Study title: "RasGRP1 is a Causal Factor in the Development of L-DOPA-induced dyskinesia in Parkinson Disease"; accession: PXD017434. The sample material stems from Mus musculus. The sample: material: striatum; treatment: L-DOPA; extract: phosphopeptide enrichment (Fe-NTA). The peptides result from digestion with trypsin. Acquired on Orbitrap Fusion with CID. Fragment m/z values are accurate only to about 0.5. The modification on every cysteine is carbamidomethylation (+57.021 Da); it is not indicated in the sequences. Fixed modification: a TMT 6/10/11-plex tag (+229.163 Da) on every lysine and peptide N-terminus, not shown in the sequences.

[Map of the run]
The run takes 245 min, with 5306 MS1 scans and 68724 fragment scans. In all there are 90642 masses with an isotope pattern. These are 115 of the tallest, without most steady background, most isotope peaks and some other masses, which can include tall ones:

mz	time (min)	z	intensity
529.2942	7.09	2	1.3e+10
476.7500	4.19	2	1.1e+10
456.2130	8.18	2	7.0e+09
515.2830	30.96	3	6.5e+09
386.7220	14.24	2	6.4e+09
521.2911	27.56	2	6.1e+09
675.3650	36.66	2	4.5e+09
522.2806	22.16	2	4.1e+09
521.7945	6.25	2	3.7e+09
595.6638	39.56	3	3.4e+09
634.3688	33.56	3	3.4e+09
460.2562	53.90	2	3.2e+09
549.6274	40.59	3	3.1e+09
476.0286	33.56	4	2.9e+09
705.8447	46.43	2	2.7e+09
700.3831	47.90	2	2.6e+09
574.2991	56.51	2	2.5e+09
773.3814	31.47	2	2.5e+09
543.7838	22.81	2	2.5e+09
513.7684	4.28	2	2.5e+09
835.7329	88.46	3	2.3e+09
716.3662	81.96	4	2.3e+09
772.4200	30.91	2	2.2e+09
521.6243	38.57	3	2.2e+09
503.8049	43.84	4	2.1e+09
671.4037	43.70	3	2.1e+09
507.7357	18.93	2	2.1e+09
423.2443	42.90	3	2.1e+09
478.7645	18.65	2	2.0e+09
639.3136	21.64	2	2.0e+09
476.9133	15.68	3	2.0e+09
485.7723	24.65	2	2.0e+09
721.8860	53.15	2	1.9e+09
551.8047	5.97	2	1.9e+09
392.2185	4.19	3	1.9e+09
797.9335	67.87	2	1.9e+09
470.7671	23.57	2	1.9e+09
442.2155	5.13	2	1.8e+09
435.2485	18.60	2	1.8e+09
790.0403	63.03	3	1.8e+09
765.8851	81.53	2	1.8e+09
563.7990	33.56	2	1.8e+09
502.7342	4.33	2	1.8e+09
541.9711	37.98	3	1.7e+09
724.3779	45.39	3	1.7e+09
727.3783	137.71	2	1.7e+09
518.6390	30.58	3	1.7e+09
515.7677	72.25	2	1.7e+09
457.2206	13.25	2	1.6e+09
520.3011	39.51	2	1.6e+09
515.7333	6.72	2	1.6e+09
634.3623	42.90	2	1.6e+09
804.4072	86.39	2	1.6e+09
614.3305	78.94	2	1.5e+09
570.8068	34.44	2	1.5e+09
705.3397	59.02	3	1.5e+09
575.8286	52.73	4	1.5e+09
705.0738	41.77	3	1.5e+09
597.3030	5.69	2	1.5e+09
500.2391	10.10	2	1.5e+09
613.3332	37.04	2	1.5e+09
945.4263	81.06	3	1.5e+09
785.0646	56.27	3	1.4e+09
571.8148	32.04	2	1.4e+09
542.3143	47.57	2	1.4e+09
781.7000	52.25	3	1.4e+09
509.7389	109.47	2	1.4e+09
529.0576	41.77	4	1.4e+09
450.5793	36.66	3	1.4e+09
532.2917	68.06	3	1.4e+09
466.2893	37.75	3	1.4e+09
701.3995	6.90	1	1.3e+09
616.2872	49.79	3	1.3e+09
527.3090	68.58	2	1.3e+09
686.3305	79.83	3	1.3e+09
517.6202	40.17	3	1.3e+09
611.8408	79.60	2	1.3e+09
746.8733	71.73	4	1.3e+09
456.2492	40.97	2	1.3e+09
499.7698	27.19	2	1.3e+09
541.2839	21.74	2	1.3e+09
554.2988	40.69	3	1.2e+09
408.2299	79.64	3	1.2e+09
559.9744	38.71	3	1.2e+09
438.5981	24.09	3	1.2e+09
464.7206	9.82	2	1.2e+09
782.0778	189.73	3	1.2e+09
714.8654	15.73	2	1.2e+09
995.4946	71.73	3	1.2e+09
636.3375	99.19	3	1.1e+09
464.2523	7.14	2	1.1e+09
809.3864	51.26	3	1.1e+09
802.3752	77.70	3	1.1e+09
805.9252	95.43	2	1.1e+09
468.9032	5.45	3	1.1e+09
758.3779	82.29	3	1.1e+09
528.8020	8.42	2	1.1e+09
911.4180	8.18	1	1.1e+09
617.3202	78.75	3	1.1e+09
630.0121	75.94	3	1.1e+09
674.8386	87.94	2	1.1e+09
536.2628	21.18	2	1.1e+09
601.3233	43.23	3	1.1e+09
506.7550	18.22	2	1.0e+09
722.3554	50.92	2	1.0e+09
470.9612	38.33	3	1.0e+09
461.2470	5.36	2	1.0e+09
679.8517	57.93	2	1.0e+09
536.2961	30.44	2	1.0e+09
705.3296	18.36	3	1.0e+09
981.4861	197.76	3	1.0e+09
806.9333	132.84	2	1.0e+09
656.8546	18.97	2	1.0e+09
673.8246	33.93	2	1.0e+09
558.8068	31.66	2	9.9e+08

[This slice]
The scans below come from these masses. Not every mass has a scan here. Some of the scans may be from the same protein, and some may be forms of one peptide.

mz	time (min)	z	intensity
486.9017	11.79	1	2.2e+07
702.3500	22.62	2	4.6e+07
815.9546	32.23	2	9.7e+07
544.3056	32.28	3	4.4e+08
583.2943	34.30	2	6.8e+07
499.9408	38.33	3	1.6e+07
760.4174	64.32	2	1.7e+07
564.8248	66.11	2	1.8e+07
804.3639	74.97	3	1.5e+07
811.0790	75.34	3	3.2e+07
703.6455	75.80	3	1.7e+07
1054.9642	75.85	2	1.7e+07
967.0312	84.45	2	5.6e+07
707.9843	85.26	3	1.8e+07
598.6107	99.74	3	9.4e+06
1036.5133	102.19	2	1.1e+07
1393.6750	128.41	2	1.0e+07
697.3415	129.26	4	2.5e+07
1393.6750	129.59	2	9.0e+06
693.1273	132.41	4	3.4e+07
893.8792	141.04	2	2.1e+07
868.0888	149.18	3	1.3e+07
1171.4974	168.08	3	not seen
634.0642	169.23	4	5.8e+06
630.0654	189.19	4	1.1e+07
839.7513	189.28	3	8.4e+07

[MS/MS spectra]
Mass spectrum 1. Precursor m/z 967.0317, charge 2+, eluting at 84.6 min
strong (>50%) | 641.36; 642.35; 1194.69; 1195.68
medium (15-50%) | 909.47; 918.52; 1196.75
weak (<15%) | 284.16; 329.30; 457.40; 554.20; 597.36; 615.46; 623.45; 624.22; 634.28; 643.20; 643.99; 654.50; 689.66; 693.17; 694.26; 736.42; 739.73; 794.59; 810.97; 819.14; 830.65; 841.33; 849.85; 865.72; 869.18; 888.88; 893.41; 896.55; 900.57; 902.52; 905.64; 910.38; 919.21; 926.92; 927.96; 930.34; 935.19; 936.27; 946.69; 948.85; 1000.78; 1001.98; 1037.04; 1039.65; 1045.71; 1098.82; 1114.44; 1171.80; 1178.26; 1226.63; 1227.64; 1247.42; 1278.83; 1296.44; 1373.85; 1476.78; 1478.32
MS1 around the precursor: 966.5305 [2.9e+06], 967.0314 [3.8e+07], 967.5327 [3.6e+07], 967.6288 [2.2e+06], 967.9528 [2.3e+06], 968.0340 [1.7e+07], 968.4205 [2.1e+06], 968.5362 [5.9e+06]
Hits:
1) VQHLT[Phospho]LENEALK - low
Fragment ions: b1 329.30; b2 457.40; prec-H3PO4²⁺ 918.52; b9 1373.85

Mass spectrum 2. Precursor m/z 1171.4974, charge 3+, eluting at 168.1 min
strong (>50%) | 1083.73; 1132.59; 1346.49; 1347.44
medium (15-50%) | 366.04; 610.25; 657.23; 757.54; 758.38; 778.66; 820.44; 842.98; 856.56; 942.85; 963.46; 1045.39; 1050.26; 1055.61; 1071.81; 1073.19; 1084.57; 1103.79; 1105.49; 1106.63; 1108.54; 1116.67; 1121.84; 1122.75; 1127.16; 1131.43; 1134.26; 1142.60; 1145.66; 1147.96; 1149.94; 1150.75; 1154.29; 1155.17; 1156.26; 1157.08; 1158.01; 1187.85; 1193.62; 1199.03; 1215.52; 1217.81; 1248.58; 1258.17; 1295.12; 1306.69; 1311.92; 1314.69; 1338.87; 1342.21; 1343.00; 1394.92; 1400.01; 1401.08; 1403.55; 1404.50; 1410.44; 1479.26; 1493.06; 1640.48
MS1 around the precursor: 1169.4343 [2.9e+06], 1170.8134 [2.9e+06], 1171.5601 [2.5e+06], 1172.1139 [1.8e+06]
Hits:
1) QDEDS[Phospho]DSEMGPPTEEPEEEDGAAFSFK selected as M+1 - low
2) QDEDSDS[Phospho]EMGPPTEEPEEEDGAAFSFK selected as M+1 - very low
Fragment ions, taking the likeliest candidate: y3 610.25; y4 757.54; y12²⁺ 778.66; y13²⁺ 842.98; y8 1071.81; y18²⁺ 1083.73; b8 1215.52; b21-H3PO4²⁺ 1258.17; y22²⁺ 1314.69; b9 1346.49; b9 iso1 1347.44; b10 1403.55; b10 iso1 1404.50

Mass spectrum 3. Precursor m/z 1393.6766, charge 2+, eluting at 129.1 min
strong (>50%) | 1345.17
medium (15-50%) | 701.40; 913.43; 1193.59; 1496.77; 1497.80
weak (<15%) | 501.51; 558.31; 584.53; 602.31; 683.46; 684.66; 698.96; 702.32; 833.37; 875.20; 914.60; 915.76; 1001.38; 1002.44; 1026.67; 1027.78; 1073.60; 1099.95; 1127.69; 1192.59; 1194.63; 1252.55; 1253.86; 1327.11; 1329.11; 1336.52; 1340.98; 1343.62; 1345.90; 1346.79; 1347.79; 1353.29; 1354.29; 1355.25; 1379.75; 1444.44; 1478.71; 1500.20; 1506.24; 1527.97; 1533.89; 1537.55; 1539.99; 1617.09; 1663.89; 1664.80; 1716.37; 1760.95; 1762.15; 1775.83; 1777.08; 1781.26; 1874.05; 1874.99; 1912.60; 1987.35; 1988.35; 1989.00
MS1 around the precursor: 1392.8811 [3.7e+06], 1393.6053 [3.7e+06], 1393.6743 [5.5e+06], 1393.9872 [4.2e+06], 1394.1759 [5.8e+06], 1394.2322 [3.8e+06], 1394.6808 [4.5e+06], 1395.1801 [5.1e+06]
Hits:
1) AAETVPDLPS[Phospho]PPTEAPAPASNTSTR - fairly high
Fragment ions: b3 501.51; b4-H2O 584.53; b4 602.31; b5-H2O 683.46; b5 701.40; b5 iso1 702.32; y8 833.37; b7 913.43; b7 iso1 914.60; y10 1001.38; y10 iso1 1002.44; b8 1026.67; b8 iso1 1027.78; b10-H3PO4 1192.59; prec-H3PO4²⁺ 1345.17; y15-H2O 1478.71; y15 1496.77; b14-H3PO4 1617.09; y16 1663.89; y16 iso1 1664.80; y17 1760.95; y18-H3PO4 1775.83; y18 1874.05; y18 iso1 1874.99; y19 1989.00

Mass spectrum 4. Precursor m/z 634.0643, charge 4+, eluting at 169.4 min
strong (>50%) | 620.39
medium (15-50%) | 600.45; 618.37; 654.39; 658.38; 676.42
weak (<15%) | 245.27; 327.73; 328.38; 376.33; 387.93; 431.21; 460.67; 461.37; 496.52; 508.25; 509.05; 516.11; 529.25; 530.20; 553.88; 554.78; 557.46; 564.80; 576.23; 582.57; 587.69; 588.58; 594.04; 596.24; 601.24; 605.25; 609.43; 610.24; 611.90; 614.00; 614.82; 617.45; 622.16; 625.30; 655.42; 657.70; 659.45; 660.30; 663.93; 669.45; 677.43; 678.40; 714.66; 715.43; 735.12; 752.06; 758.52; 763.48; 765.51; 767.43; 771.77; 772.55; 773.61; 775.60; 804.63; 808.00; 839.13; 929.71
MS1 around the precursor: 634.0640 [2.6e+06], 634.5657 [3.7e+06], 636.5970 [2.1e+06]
Hits:
1) GIEFPM[Oxidation]ADLDALSPIHT[Phospho]PQR - medium
2) GIEFPM[Oxidation]ADLDALS[Phospho]PIHTPQR - very low
Fragment ions, taking the likeliest candidate: b3 529.25; y10²⁺ 600.45; y5-H3PO4 or y16³⁺ 620.39; b4 676.42; b4 iso1 677.43; y12²⁺ 714.66; b5 773.61

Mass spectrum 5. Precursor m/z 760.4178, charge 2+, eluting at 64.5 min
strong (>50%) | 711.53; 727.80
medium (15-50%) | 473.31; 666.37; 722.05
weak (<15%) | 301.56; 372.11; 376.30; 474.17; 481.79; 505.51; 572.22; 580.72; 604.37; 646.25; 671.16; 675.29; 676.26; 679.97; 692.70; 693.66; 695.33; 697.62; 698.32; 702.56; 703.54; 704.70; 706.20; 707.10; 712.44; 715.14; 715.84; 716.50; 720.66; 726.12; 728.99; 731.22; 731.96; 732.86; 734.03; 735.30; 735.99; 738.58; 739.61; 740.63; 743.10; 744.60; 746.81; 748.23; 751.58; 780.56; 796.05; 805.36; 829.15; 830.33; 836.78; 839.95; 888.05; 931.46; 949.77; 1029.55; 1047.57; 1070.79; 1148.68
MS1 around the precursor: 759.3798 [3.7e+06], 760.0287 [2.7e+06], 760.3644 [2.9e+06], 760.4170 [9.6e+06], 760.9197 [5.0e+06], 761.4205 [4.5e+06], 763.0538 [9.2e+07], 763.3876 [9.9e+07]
Hits:
1) AAPQS[Phospho]PSVPK - medium
2) AAPQSPS[Phospho]VPK - very low
Fragment ions, taking the likeliest candidate: b2 372.11; y1 376.30; y2 473.31; y2 iso1 474.17; y3 572.22; b5-H3PO4 666.37; prec-H3PO4²⁺ 711.53; y5-H2O 738.58; y5-H2O iso1 739.61; prec-H2O²⁺ 751.58; b7-NH3 931.46; b8-H2O 1029.55; b8 1047.57; y8 1148.68

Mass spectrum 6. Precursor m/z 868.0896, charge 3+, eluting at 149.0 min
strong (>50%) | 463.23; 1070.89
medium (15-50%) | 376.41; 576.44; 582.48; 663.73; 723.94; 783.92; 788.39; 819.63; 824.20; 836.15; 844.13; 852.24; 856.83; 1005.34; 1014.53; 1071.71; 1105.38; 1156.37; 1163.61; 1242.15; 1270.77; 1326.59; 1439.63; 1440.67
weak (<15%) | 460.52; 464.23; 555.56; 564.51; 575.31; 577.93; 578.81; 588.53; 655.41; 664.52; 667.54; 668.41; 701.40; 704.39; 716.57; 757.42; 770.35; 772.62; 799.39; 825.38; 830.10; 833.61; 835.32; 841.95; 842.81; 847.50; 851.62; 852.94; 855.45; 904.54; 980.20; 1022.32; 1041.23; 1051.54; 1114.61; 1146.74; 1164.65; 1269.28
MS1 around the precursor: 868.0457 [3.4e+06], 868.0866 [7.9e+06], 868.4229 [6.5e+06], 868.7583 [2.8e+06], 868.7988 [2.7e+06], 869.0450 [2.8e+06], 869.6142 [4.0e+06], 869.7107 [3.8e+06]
Hits:
1) ELS[Phospho]GESDELGISQDEQLSK - medium
2) ELSGES[Phospho]DELGISQDEQLSK - very low
Fragment ions, taking the likeliest candidate: y1 376.41; y2 463.23; y2 iso1 464.23; y3 576.44; y8²⁺ 582.48; b10²⁺ 663.73; y10²⁺ 667.54; y4 704.39; y11²⁺ 723.94; y12²⁺ 788.39; y5 833.61; b17²⁺ 1070.89; y8 1163.61; y8 iso1 1164.65; b10 1326.59; b11 1439.63; b11 iso1 1440.67

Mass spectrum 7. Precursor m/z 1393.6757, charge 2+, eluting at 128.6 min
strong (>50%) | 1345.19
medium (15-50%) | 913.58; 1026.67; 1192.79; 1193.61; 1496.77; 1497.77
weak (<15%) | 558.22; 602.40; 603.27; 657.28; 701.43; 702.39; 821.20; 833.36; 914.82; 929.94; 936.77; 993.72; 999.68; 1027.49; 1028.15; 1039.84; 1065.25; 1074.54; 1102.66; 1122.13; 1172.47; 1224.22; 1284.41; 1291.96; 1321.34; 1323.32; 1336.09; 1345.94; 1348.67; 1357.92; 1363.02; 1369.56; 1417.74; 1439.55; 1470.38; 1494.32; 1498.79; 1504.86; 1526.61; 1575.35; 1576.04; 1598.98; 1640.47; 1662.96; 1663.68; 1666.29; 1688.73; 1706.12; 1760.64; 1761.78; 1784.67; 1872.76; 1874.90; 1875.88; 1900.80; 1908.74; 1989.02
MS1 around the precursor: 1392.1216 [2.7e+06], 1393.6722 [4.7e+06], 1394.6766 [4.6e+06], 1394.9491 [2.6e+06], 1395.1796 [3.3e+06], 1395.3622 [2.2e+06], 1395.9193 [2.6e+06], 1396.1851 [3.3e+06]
Same precursor as scan 3. Shared peaks include scan 3's b4, b5, b7, b8, y8, y15, y16 and y19.
Hits:
1) AAETVPDLPS[Phospho]PPTEAPAPASNTSTR - medium
Fragment ions: b4 602.40; b5 701.43; y8 833.36; b7 913.58; b8 1026.67; b8 iso1 1027.49; b10-H3PO4 1192.79; b11-H2O 1369.56; y15 1496.77; y15 iso1 1497.77; y17-H3PO4 1662.96; y16 1663.68; y19 1989.02

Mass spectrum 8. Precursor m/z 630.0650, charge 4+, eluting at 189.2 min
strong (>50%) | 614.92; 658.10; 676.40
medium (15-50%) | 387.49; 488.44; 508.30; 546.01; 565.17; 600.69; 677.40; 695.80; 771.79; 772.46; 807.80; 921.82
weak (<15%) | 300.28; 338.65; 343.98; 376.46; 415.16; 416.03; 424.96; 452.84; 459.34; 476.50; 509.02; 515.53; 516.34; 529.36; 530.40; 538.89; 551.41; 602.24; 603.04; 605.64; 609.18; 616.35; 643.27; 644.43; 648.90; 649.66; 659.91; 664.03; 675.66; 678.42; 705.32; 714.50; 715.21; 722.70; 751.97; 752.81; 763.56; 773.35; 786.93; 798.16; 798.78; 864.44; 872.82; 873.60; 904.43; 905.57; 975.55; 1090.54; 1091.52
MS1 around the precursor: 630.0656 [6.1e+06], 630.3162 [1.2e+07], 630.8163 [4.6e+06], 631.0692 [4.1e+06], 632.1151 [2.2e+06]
Hits:
1) GIEFPMADLDALS[Phospho]PIHTPQR - low
2) GIEFPMADLDALSPIHT[Phospho]PQR - low
Fragment ions, taking the likeliest candidate: b5²⁺ 387.49; y7²⁺ 424.96; b6²⁺ 452.84; y8-H3PO4²⁺ 459.34; b7²⁺ 488.44; y8²⁺ 508.30; b3 529.36; b3 iso1 530.40; b8²⁺ 546.01; y10²⁺ 600.69; y16³⁺ 614.92; y11²⁺ 658.10; b10²⁺ 659.91; b4 676.40; b4 iso1 677.40; b11²⁺ 695.80; y12²⁺ 714.50; b12²⁺ 751.97; y13²⁺ 771.79; y14²⁺ 807.80; y15²⁺ or y16-H3PO4²⁺ 872.82; b6 904.43; y16²⁺ 921.82; b7 975.55; b8 1090.54; b8 iso1 1091.52

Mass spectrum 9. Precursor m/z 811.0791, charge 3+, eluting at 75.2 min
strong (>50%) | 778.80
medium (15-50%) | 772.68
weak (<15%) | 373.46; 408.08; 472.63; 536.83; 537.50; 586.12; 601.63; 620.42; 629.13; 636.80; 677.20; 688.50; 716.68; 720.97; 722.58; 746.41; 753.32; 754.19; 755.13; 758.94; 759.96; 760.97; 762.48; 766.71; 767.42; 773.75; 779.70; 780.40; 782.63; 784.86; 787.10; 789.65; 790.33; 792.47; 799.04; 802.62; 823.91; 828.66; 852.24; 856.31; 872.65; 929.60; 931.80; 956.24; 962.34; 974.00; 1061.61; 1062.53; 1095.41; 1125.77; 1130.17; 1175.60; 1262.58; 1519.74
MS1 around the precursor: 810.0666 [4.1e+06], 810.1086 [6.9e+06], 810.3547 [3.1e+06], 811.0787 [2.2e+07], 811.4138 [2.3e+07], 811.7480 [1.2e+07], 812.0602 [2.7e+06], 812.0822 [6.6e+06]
Hits:
1) SAKS[Phospho]EESLSSQASGAGLQR - medium
2) S[Phospho]AKSEESLSSQASGAGLQR - very low
Fragment ions, taking the likeliest candidate: b5-H3PO4²⁺ 472.63; b6²⁺ 586.12; b8-H3PO4²⁺ 636.80; b10²⁺ 772.68; prec-H3PO4³⁺ 778.80

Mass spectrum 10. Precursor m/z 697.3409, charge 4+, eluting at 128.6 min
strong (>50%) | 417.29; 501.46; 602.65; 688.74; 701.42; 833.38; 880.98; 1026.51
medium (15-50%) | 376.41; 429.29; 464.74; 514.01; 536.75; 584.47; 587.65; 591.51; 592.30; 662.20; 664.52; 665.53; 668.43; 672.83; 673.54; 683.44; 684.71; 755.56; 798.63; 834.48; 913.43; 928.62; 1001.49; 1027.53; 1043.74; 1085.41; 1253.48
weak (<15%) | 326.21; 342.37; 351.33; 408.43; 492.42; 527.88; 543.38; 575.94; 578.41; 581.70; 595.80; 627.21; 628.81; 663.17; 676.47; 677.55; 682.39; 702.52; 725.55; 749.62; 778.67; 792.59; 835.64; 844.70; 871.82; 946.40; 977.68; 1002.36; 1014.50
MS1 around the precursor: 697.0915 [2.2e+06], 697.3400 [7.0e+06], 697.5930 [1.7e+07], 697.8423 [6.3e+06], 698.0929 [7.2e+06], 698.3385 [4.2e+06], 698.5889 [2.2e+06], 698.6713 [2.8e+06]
The same neutral mass as scan 3, in a different charge state. Shared peaks include that scan's b5, b7, y8 and y10.
Hits:
1) AAETVPDLPS[Phospho]PPTEAPAPASNTSTR - medium
2) AAETVPDLPSPPT[Phospho]EAPAPASNTSTR - very low
Fragment ions, taking the likeliest candidate: y8²⁺ 417.29; b3 or y10²⁺ 501.46; b8²⁺ 514.01; y11²⁺ 536.75; y5 578.41; prec-H3PO4⁴⁺ 672.83; b5-H2O 683.44; b5 701.42; b5 iso1 702.52; b6 798.63; y8 833.38; y8 iso1 834.48; b15-H3PO4²⁺ 844.70; y17²⁺ 880.98; b7 913.43; b17-H3PO4²⁺ or y18-H2O²⁺ 928.62; y19-H3PO4²⁺ 946.40; b17²⁺ 977.68; y10 1001.49; y10 iso1 1002.36; y20²⁺ 1043.74

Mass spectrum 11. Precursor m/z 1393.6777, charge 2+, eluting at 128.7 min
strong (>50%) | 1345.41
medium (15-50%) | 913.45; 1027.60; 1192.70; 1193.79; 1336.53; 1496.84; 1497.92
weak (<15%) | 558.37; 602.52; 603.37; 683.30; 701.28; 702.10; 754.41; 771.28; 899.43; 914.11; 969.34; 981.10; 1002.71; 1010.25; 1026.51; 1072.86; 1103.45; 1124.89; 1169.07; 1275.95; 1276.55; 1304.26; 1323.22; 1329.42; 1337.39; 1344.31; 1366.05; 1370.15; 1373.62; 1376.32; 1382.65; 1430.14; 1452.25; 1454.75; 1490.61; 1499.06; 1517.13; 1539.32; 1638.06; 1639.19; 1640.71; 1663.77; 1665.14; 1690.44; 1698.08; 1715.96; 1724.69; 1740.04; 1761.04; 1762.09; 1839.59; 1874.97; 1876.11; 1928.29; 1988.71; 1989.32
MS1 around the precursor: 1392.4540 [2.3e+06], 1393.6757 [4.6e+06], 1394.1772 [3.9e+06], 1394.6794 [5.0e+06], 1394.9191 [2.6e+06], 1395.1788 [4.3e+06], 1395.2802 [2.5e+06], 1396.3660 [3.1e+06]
The same precursor as scan 3 and at about the same time. Shared peaks include scan 3's b4, b5, b7, b8, y15, y16 and y19.
Hits:
1) AAETVPDLPS[Phospho]PPTEAPAPASNTSTR - fairly high
Fragment ions: b4 602.52; b5-H2O 683.30; b5 701.28; b7 913.45; b8 1026.51; b10-H3PO4 1192.70; y14-NH3 1382.65; y15 1496.84; y15 iso1 1497.92; y16 1663.77; y19 1988.71

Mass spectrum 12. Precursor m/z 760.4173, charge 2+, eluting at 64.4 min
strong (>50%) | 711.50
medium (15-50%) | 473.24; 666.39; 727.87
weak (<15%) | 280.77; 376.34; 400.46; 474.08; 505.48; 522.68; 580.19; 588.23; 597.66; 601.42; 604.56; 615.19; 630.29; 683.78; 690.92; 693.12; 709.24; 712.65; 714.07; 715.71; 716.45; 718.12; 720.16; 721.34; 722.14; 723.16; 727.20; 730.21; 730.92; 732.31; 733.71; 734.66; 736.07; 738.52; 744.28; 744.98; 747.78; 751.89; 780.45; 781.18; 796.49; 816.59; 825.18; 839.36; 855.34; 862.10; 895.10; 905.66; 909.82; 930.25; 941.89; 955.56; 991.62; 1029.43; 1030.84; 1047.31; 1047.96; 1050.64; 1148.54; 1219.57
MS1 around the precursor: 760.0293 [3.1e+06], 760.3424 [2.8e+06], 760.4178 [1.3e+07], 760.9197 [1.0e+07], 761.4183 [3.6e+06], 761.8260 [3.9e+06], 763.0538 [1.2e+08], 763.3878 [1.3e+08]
Hits:
1) AAPQS[Phospho]PSVPK - medium
Fragment ions: y1 376.34; y2 473.24; y2 iso1 474.08; b4-NH3 580.19; b5-H3PO4 666.39; prec-H3PO4²⁺ 711.50; b8-H2O 1029.43; y8-H3PO4 1050.64

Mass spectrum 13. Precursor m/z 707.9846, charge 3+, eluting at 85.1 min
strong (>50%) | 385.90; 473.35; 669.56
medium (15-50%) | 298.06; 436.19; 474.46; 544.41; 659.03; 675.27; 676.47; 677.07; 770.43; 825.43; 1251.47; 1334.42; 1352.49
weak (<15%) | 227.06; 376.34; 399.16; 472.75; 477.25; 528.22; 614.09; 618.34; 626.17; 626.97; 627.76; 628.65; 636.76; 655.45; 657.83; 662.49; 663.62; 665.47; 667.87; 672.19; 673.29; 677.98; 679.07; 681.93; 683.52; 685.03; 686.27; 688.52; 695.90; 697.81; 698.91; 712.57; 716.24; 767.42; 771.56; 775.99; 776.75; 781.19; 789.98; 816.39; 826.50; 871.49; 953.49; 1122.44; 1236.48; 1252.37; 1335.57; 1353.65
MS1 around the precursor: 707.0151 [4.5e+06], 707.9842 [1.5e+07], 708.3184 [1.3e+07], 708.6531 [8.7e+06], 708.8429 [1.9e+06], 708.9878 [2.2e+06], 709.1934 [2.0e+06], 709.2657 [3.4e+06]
Hits:
1) TAS[Phospho]EGS[Phospho]EAETPEAPK - medium
2) T[Phospho]ASEGS[Phospho]EAETPEAPK - very low
Fragment ions, taking the likeliest candidate: y1 376.34; y5²⁺ 385.90; y6²⁺ 436.19; y2 473.35; y2 iso1 474.46; b7-H3PO4²⁺ 477.25; y3 544.41; b9²⁺ 626.17; b10-H3PO4²⁺ 627.76; y4-H2O 655.45; b10-H2O²⁺ 667.87; y4 673.29; b10²⁺ 677.07; b11-H2O²⁺ 716.24; y5 770.43; y5 iso1 771.56; b12²⁺ 789.98; b13-H2O²⁺ 816.39; b13²⁺ 825.43; y6 871.49; b7-H3PO4 953.49; b8 1122.44; b9 1251.47; b9 iso1 1252.37; b10 1352.49; b10 iso1 1353.65

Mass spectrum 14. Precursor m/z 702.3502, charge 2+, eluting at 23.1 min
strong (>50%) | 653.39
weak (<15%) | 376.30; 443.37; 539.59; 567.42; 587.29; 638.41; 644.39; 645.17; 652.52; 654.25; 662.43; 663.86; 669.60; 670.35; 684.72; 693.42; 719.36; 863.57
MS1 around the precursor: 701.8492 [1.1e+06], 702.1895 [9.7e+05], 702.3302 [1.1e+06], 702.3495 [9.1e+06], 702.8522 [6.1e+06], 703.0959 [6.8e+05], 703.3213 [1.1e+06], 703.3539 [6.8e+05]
Hits:
1) S[Phospho]GSGSGGASAK - low
2) SGS[Phospho]GSGGASAK - low
Fragment ions, taking the likeliest candidate: b3-H3PO4 443.37; b5-H3PO4 587.29; prec-H3PO4²⁺ 653.39; y5 662.43; prec-H2O²⁺ 693.42; y6 719.36

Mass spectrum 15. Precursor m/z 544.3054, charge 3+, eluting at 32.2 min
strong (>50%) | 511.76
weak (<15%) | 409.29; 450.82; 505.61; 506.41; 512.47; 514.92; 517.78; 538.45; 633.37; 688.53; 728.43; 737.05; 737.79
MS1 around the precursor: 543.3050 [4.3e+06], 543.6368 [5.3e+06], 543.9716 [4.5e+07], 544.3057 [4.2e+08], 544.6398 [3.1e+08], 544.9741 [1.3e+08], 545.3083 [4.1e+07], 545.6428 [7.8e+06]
Hits:
1) KTET[Phospho]QEK - fairly high
Fragment ions: b4-H3PO4²⁺ 450.82; y2 505.61; y2 iso1 506.41; prec-H3PO4³⁺ 511.76; b5-H3PO4²⁺ 514.92; prec-H2O³⁺ 538.45; y3 633.37; b2 688.53

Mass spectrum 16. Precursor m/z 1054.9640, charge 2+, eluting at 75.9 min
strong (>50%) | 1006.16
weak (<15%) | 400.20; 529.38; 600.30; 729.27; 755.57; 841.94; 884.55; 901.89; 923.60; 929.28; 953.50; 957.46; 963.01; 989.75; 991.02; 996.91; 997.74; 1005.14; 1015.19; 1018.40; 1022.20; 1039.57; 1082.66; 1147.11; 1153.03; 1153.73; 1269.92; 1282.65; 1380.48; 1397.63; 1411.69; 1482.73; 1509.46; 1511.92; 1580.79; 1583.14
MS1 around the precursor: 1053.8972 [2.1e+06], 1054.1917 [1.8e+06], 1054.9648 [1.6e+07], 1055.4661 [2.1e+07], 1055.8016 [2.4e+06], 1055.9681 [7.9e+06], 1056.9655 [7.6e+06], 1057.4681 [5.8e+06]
Hits:
1) VAEPEES[Phospho]EAEEPAAEGR - high
Fragment ions: b3 529.38; y6 600.30; b7-H3PO4 953.50; prec-H3PO4²⁺ 1006.16; b10-H3PO4 1282.65; b11-H3PO4 1411.69; y14-H3PO4 1482.73; y14 1580.79

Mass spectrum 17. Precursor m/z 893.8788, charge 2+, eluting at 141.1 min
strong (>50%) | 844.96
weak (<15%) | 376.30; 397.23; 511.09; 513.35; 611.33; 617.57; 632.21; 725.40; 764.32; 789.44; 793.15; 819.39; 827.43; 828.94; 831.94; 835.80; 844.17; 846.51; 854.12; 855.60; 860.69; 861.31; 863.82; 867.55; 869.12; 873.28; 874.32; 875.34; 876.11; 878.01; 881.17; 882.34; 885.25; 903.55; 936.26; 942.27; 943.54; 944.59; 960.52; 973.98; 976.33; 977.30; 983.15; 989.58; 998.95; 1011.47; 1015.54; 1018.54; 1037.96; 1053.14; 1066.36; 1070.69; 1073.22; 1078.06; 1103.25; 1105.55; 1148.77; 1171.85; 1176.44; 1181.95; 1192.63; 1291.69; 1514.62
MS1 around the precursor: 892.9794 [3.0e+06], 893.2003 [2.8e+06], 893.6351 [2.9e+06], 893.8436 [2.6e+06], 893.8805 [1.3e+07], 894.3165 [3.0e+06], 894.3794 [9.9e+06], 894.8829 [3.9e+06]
Hits:
1) S[Phospho]VDAYDSYWESR - high
Fragment ions: b1 397.23; b3-H3PO4 513.35; b3 611.33; y6 or b5-H2O 827.43; prec-H3PO4²⁺ 844.96; b6 960.52; y8 1105.55; y9 1176.44; b11-H3PO4 1514.62

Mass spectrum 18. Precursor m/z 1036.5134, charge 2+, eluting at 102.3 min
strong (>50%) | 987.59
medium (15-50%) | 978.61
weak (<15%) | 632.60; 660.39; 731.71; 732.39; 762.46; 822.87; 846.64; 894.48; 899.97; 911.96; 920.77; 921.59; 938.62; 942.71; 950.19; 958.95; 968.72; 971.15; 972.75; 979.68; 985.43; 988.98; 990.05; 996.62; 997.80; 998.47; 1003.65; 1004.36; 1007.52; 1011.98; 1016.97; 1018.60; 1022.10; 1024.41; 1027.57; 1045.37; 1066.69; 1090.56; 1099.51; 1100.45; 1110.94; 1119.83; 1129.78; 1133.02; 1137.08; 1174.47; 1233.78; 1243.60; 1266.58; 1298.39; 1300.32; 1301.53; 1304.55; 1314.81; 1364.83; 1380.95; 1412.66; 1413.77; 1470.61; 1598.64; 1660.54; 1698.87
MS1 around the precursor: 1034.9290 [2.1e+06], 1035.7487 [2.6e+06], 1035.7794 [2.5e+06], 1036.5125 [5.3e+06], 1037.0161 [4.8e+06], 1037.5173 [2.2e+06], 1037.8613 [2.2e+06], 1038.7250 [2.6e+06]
Hits:
1) ATEEPSGTGS[Phospho]DELIK - low
2) ATEEPS[Phospho]GTGSDELIK - very low
3) ATEEPSGT[Phospho]GSDELIK - very low
Fragment ions, taking the likeliest candidate: b4 660.39; y4 731.71; y7-H3PO4 972.75; prec-H3PO4²⁺ 987.59; y6-NH3 996.62; y6-NH3 iso1 997.80; prec-H2O²⁺ 1027.57; b11-H3PO4 1243.60; y11-H3PO4 1314.81; y11 1412.66; y11 iso1 1413.77; b14-H3PO4 1598.64

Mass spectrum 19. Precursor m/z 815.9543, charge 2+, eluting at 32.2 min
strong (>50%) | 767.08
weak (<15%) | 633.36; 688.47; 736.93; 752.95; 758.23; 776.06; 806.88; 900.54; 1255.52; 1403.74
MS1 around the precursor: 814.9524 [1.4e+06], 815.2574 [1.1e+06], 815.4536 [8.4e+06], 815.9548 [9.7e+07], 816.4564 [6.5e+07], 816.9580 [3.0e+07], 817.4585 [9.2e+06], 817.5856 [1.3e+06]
Hits:
1) KTET[Phospho]QEK - fairly high
2) KT[Phospho]ETQEK - very low
Fragment ions, taking the likeliest candidate: y3 633.36; b2 688.47; prec-H3PO4²⁺ 767.08; prec-H2O²⁺ 806.88; b4-H3PO4 900.54; b6 1255.52

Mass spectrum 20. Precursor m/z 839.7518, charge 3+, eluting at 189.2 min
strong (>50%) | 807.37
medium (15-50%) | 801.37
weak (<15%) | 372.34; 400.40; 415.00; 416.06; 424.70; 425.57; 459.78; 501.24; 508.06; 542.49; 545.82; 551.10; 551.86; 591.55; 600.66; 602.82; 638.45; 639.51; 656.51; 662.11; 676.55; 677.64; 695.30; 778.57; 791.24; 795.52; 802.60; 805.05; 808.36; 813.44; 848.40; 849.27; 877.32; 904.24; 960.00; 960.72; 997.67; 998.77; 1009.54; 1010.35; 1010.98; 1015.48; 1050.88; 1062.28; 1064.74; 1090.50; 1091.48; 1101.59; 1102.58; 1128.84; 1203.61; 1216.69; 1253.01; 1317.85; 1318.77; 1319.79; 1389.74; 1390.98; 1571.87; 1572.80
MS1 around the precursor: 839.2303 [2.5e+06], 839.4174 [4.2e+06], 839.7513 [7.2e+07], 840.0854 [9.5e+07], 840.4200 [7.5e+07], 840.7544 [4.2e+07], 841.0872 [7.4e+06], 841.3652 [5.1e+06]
Hits:
1) GIEFPMADLDALS[Phospho]PIHTPQR - high
Fragment ions: y10²⁺ 600.66; y5 638.45; y5 iso1 639.51; b4 676.55; b4 iso1 677.64; prec-H3PO4³⁺ 807.37; y7 848.40; y8 1015.48; b8 1090.50; b8 iso1 1091.48; b10 1318.77; b10 iso1 1319.79; b13-H3PO4 1571.87

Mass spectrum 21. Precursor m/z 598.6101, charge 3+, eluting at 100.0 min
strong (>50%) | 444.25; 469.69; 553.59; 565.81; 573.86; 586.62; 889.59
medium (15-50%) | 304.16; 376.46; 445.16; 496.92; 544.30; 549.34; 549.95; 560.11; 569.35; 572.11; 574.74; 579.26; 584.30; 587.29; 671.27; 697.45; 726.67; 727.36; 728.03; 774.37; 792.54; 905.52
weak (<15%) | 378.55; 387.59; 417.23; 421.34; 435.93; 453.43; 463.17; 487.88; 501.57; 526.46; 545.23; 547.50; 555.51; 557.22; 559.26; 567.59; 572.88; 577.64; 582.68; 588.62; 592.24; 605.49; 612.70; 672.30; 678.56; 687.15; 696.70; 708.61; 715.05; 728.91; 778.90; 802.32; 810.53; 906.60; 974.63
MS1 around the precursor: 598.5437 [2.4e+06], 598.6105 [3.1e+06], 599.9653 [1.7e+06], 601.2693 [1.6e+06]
Hits:
1) SETGSTISMSS[Phospho]LER - medium
2) SETGSTISMS[Phospho]SLER - very low
Fragment ions, taking the likeliest candidate: y2 304.16; y3 417.23; b7-H2O²⁺ 444.25; b7²⁺ 453.43; b8-H2O²⁺ 487.88; b8²⁺ 496.92; b9-H2O²⁺ 553.59; prec-H3PO4³⁺ 565.81; y4 584.30; y5 671.27; y5 iso1 672.30; b6 792.54; y6 802.32; b13²⁺ 810.53; b7 905.52; b7 iso1 906.60

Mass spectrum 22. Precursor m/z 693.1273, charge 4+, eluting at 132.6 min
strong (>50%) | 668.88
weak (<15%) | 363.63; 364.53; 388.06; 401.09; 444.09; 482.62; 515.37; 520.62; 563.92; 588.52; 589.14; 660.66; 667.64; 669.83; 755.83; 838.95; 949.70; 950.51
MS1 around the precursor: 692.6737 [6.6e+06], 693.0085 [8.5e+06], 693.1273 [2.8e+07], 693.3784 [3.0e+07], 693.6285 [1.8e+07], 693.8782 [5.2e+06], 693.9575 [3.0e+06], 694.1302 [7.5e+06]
Hits:
1) AELVLIDEDDEKS[Phospho]LREK - low
Fragment ions: y4²⁺ 388.06; y8-H3PO4³⁺ 482.62; prec-H3PO4⁴⁺ 668.88

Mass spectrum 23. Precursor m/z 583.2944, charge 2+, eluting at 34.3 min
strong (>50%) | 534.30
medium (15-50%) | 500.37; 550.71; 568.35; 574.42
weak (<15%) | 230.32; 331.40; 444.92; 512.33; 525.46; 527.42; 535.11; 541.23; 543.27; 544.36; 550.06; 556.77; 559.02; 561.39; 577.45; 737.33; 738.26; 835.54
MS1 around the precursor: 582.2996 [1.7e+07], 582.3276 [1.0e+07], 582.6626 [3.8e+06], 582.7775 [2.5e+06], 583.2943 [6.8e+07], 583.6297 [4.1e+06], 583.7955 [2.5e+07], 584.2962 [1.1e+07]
Hits:
1) TPAS[Phospho]PVER - fairly high
Fragment ions: y4 500.37; prec-H3PO4²⁺ 534.30; b4-H3PO4 568.35; prec-H2O²⁺ 574.42; y7-H3PO4 737.33; y7-H3PO4 iso1 738.26

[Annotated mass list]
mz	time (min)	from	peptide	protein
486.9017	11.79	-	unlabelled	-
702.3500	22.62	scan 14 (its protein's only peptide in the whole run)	S[Phospho]GSGSGGASAK (site uncertain)	Wnk1 (rests on one peptide)
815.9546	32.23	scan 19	KTET[Phospho]QEK (site uncertain)	Tmsb4x (or a close relative)
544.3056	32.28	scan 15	KTET[Phospho]QEK	Tmsb4x (or a close relative)
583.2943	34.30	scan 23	TPAS[Phospho]PVER	Arhgap33
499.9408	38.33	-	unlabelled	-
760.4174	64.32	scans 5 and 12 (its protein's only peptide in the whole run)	AAPQS[Phospho]PSVPK (site uncertain)	Nup155 (rests on one peptide)
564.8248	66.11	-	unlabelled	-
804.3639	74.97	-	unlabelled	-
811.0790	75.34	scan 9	SAKS[Phospho]EESLSSQASGAGLQR (site uncertain)	Arhgap33
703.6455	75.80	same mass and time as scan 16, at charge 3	VAEPEES[Phospho]EAEEPAAEGR	Mxra7
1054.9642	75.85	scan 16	VAEPEES[Phospho]EAEEPAAEGR	Mxra7
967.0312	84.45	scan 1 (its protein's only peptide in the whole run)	VQHLT[Phospho]LENEALK (uncertain)	Kifc2, if the peptide is right (rests on one peptide)
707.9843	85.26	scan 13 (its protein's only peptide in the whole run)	TAS[Phospho]EGS[Phospho]EAETPEAPK (site uncertain)	Larp7 (rests on one peptide)
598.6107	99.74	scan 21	SETGSTISMSS[Phospho]LER (site uncertain)	Adgrb3
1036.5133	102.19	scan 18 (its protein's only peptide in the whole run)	ATEEPSGTGS[Phospho]DELIK (site uncertain)	Cavin1 (rests on one peptide)
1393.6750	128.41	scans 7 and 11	AAETVPDLPS[Phospho]PPTEAPAPASNTSTR	Tom1l2
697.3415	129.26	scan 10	AAETVPDLPS[Phospho]PPTEAPAPASNTSTR (site uncertain)	Tom1l2
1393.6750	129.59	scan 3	AAETVPDLPS[Phospho]PPTEAPAPASNTSTR	Tom1l2
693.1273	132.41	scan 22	AELVLIDEDDEKS[Phospho]LREK (uncertain)	Pakap, if the peptide is right
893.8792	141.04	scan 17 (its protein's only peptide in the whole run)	S[Phospho]VDAYDSYWESR	Spata2 (rests on one peptide)
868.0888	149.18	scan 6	ELS[Phospho]GESDELGISQDEQLSK (site uncertain)	Sh3kbp1
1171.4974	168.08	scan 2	QDEDS[Phospho]DSEMGPPTEEPEEEDGAAFSFK selected as M+1 (only a guess)	Mxra7, if the peptide is right
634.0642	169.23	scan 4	GIEFPM[Oxidation]ADLDALSPIHT[Phospho]PQR (site uncertain)	Tom1l2
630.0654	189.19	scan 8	GIEFPMADLDALS[Phospho]PIHTPQR (site uncertain)	Tom1l2
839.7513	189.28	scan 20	GIEFPMADLDALS[Phospho]PIHTPQR	Tom1l2

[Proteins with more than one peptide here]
- Scans 3, 4, 8, 10, 11 and 20: 2 peptides of TOM1-like protein 2 (Tom1l2, Q5SRX1). These scans cover residues 148-167 and 470-494 of its 507 residues. Scan 7 may belong here too.
- Scans 9 and 23: 2 peptides of Rho GTPase-activating protein 33 (Arhgap33, Q80YF9). These scans cover residues 591-598 and 657-675 of its 1305 residues.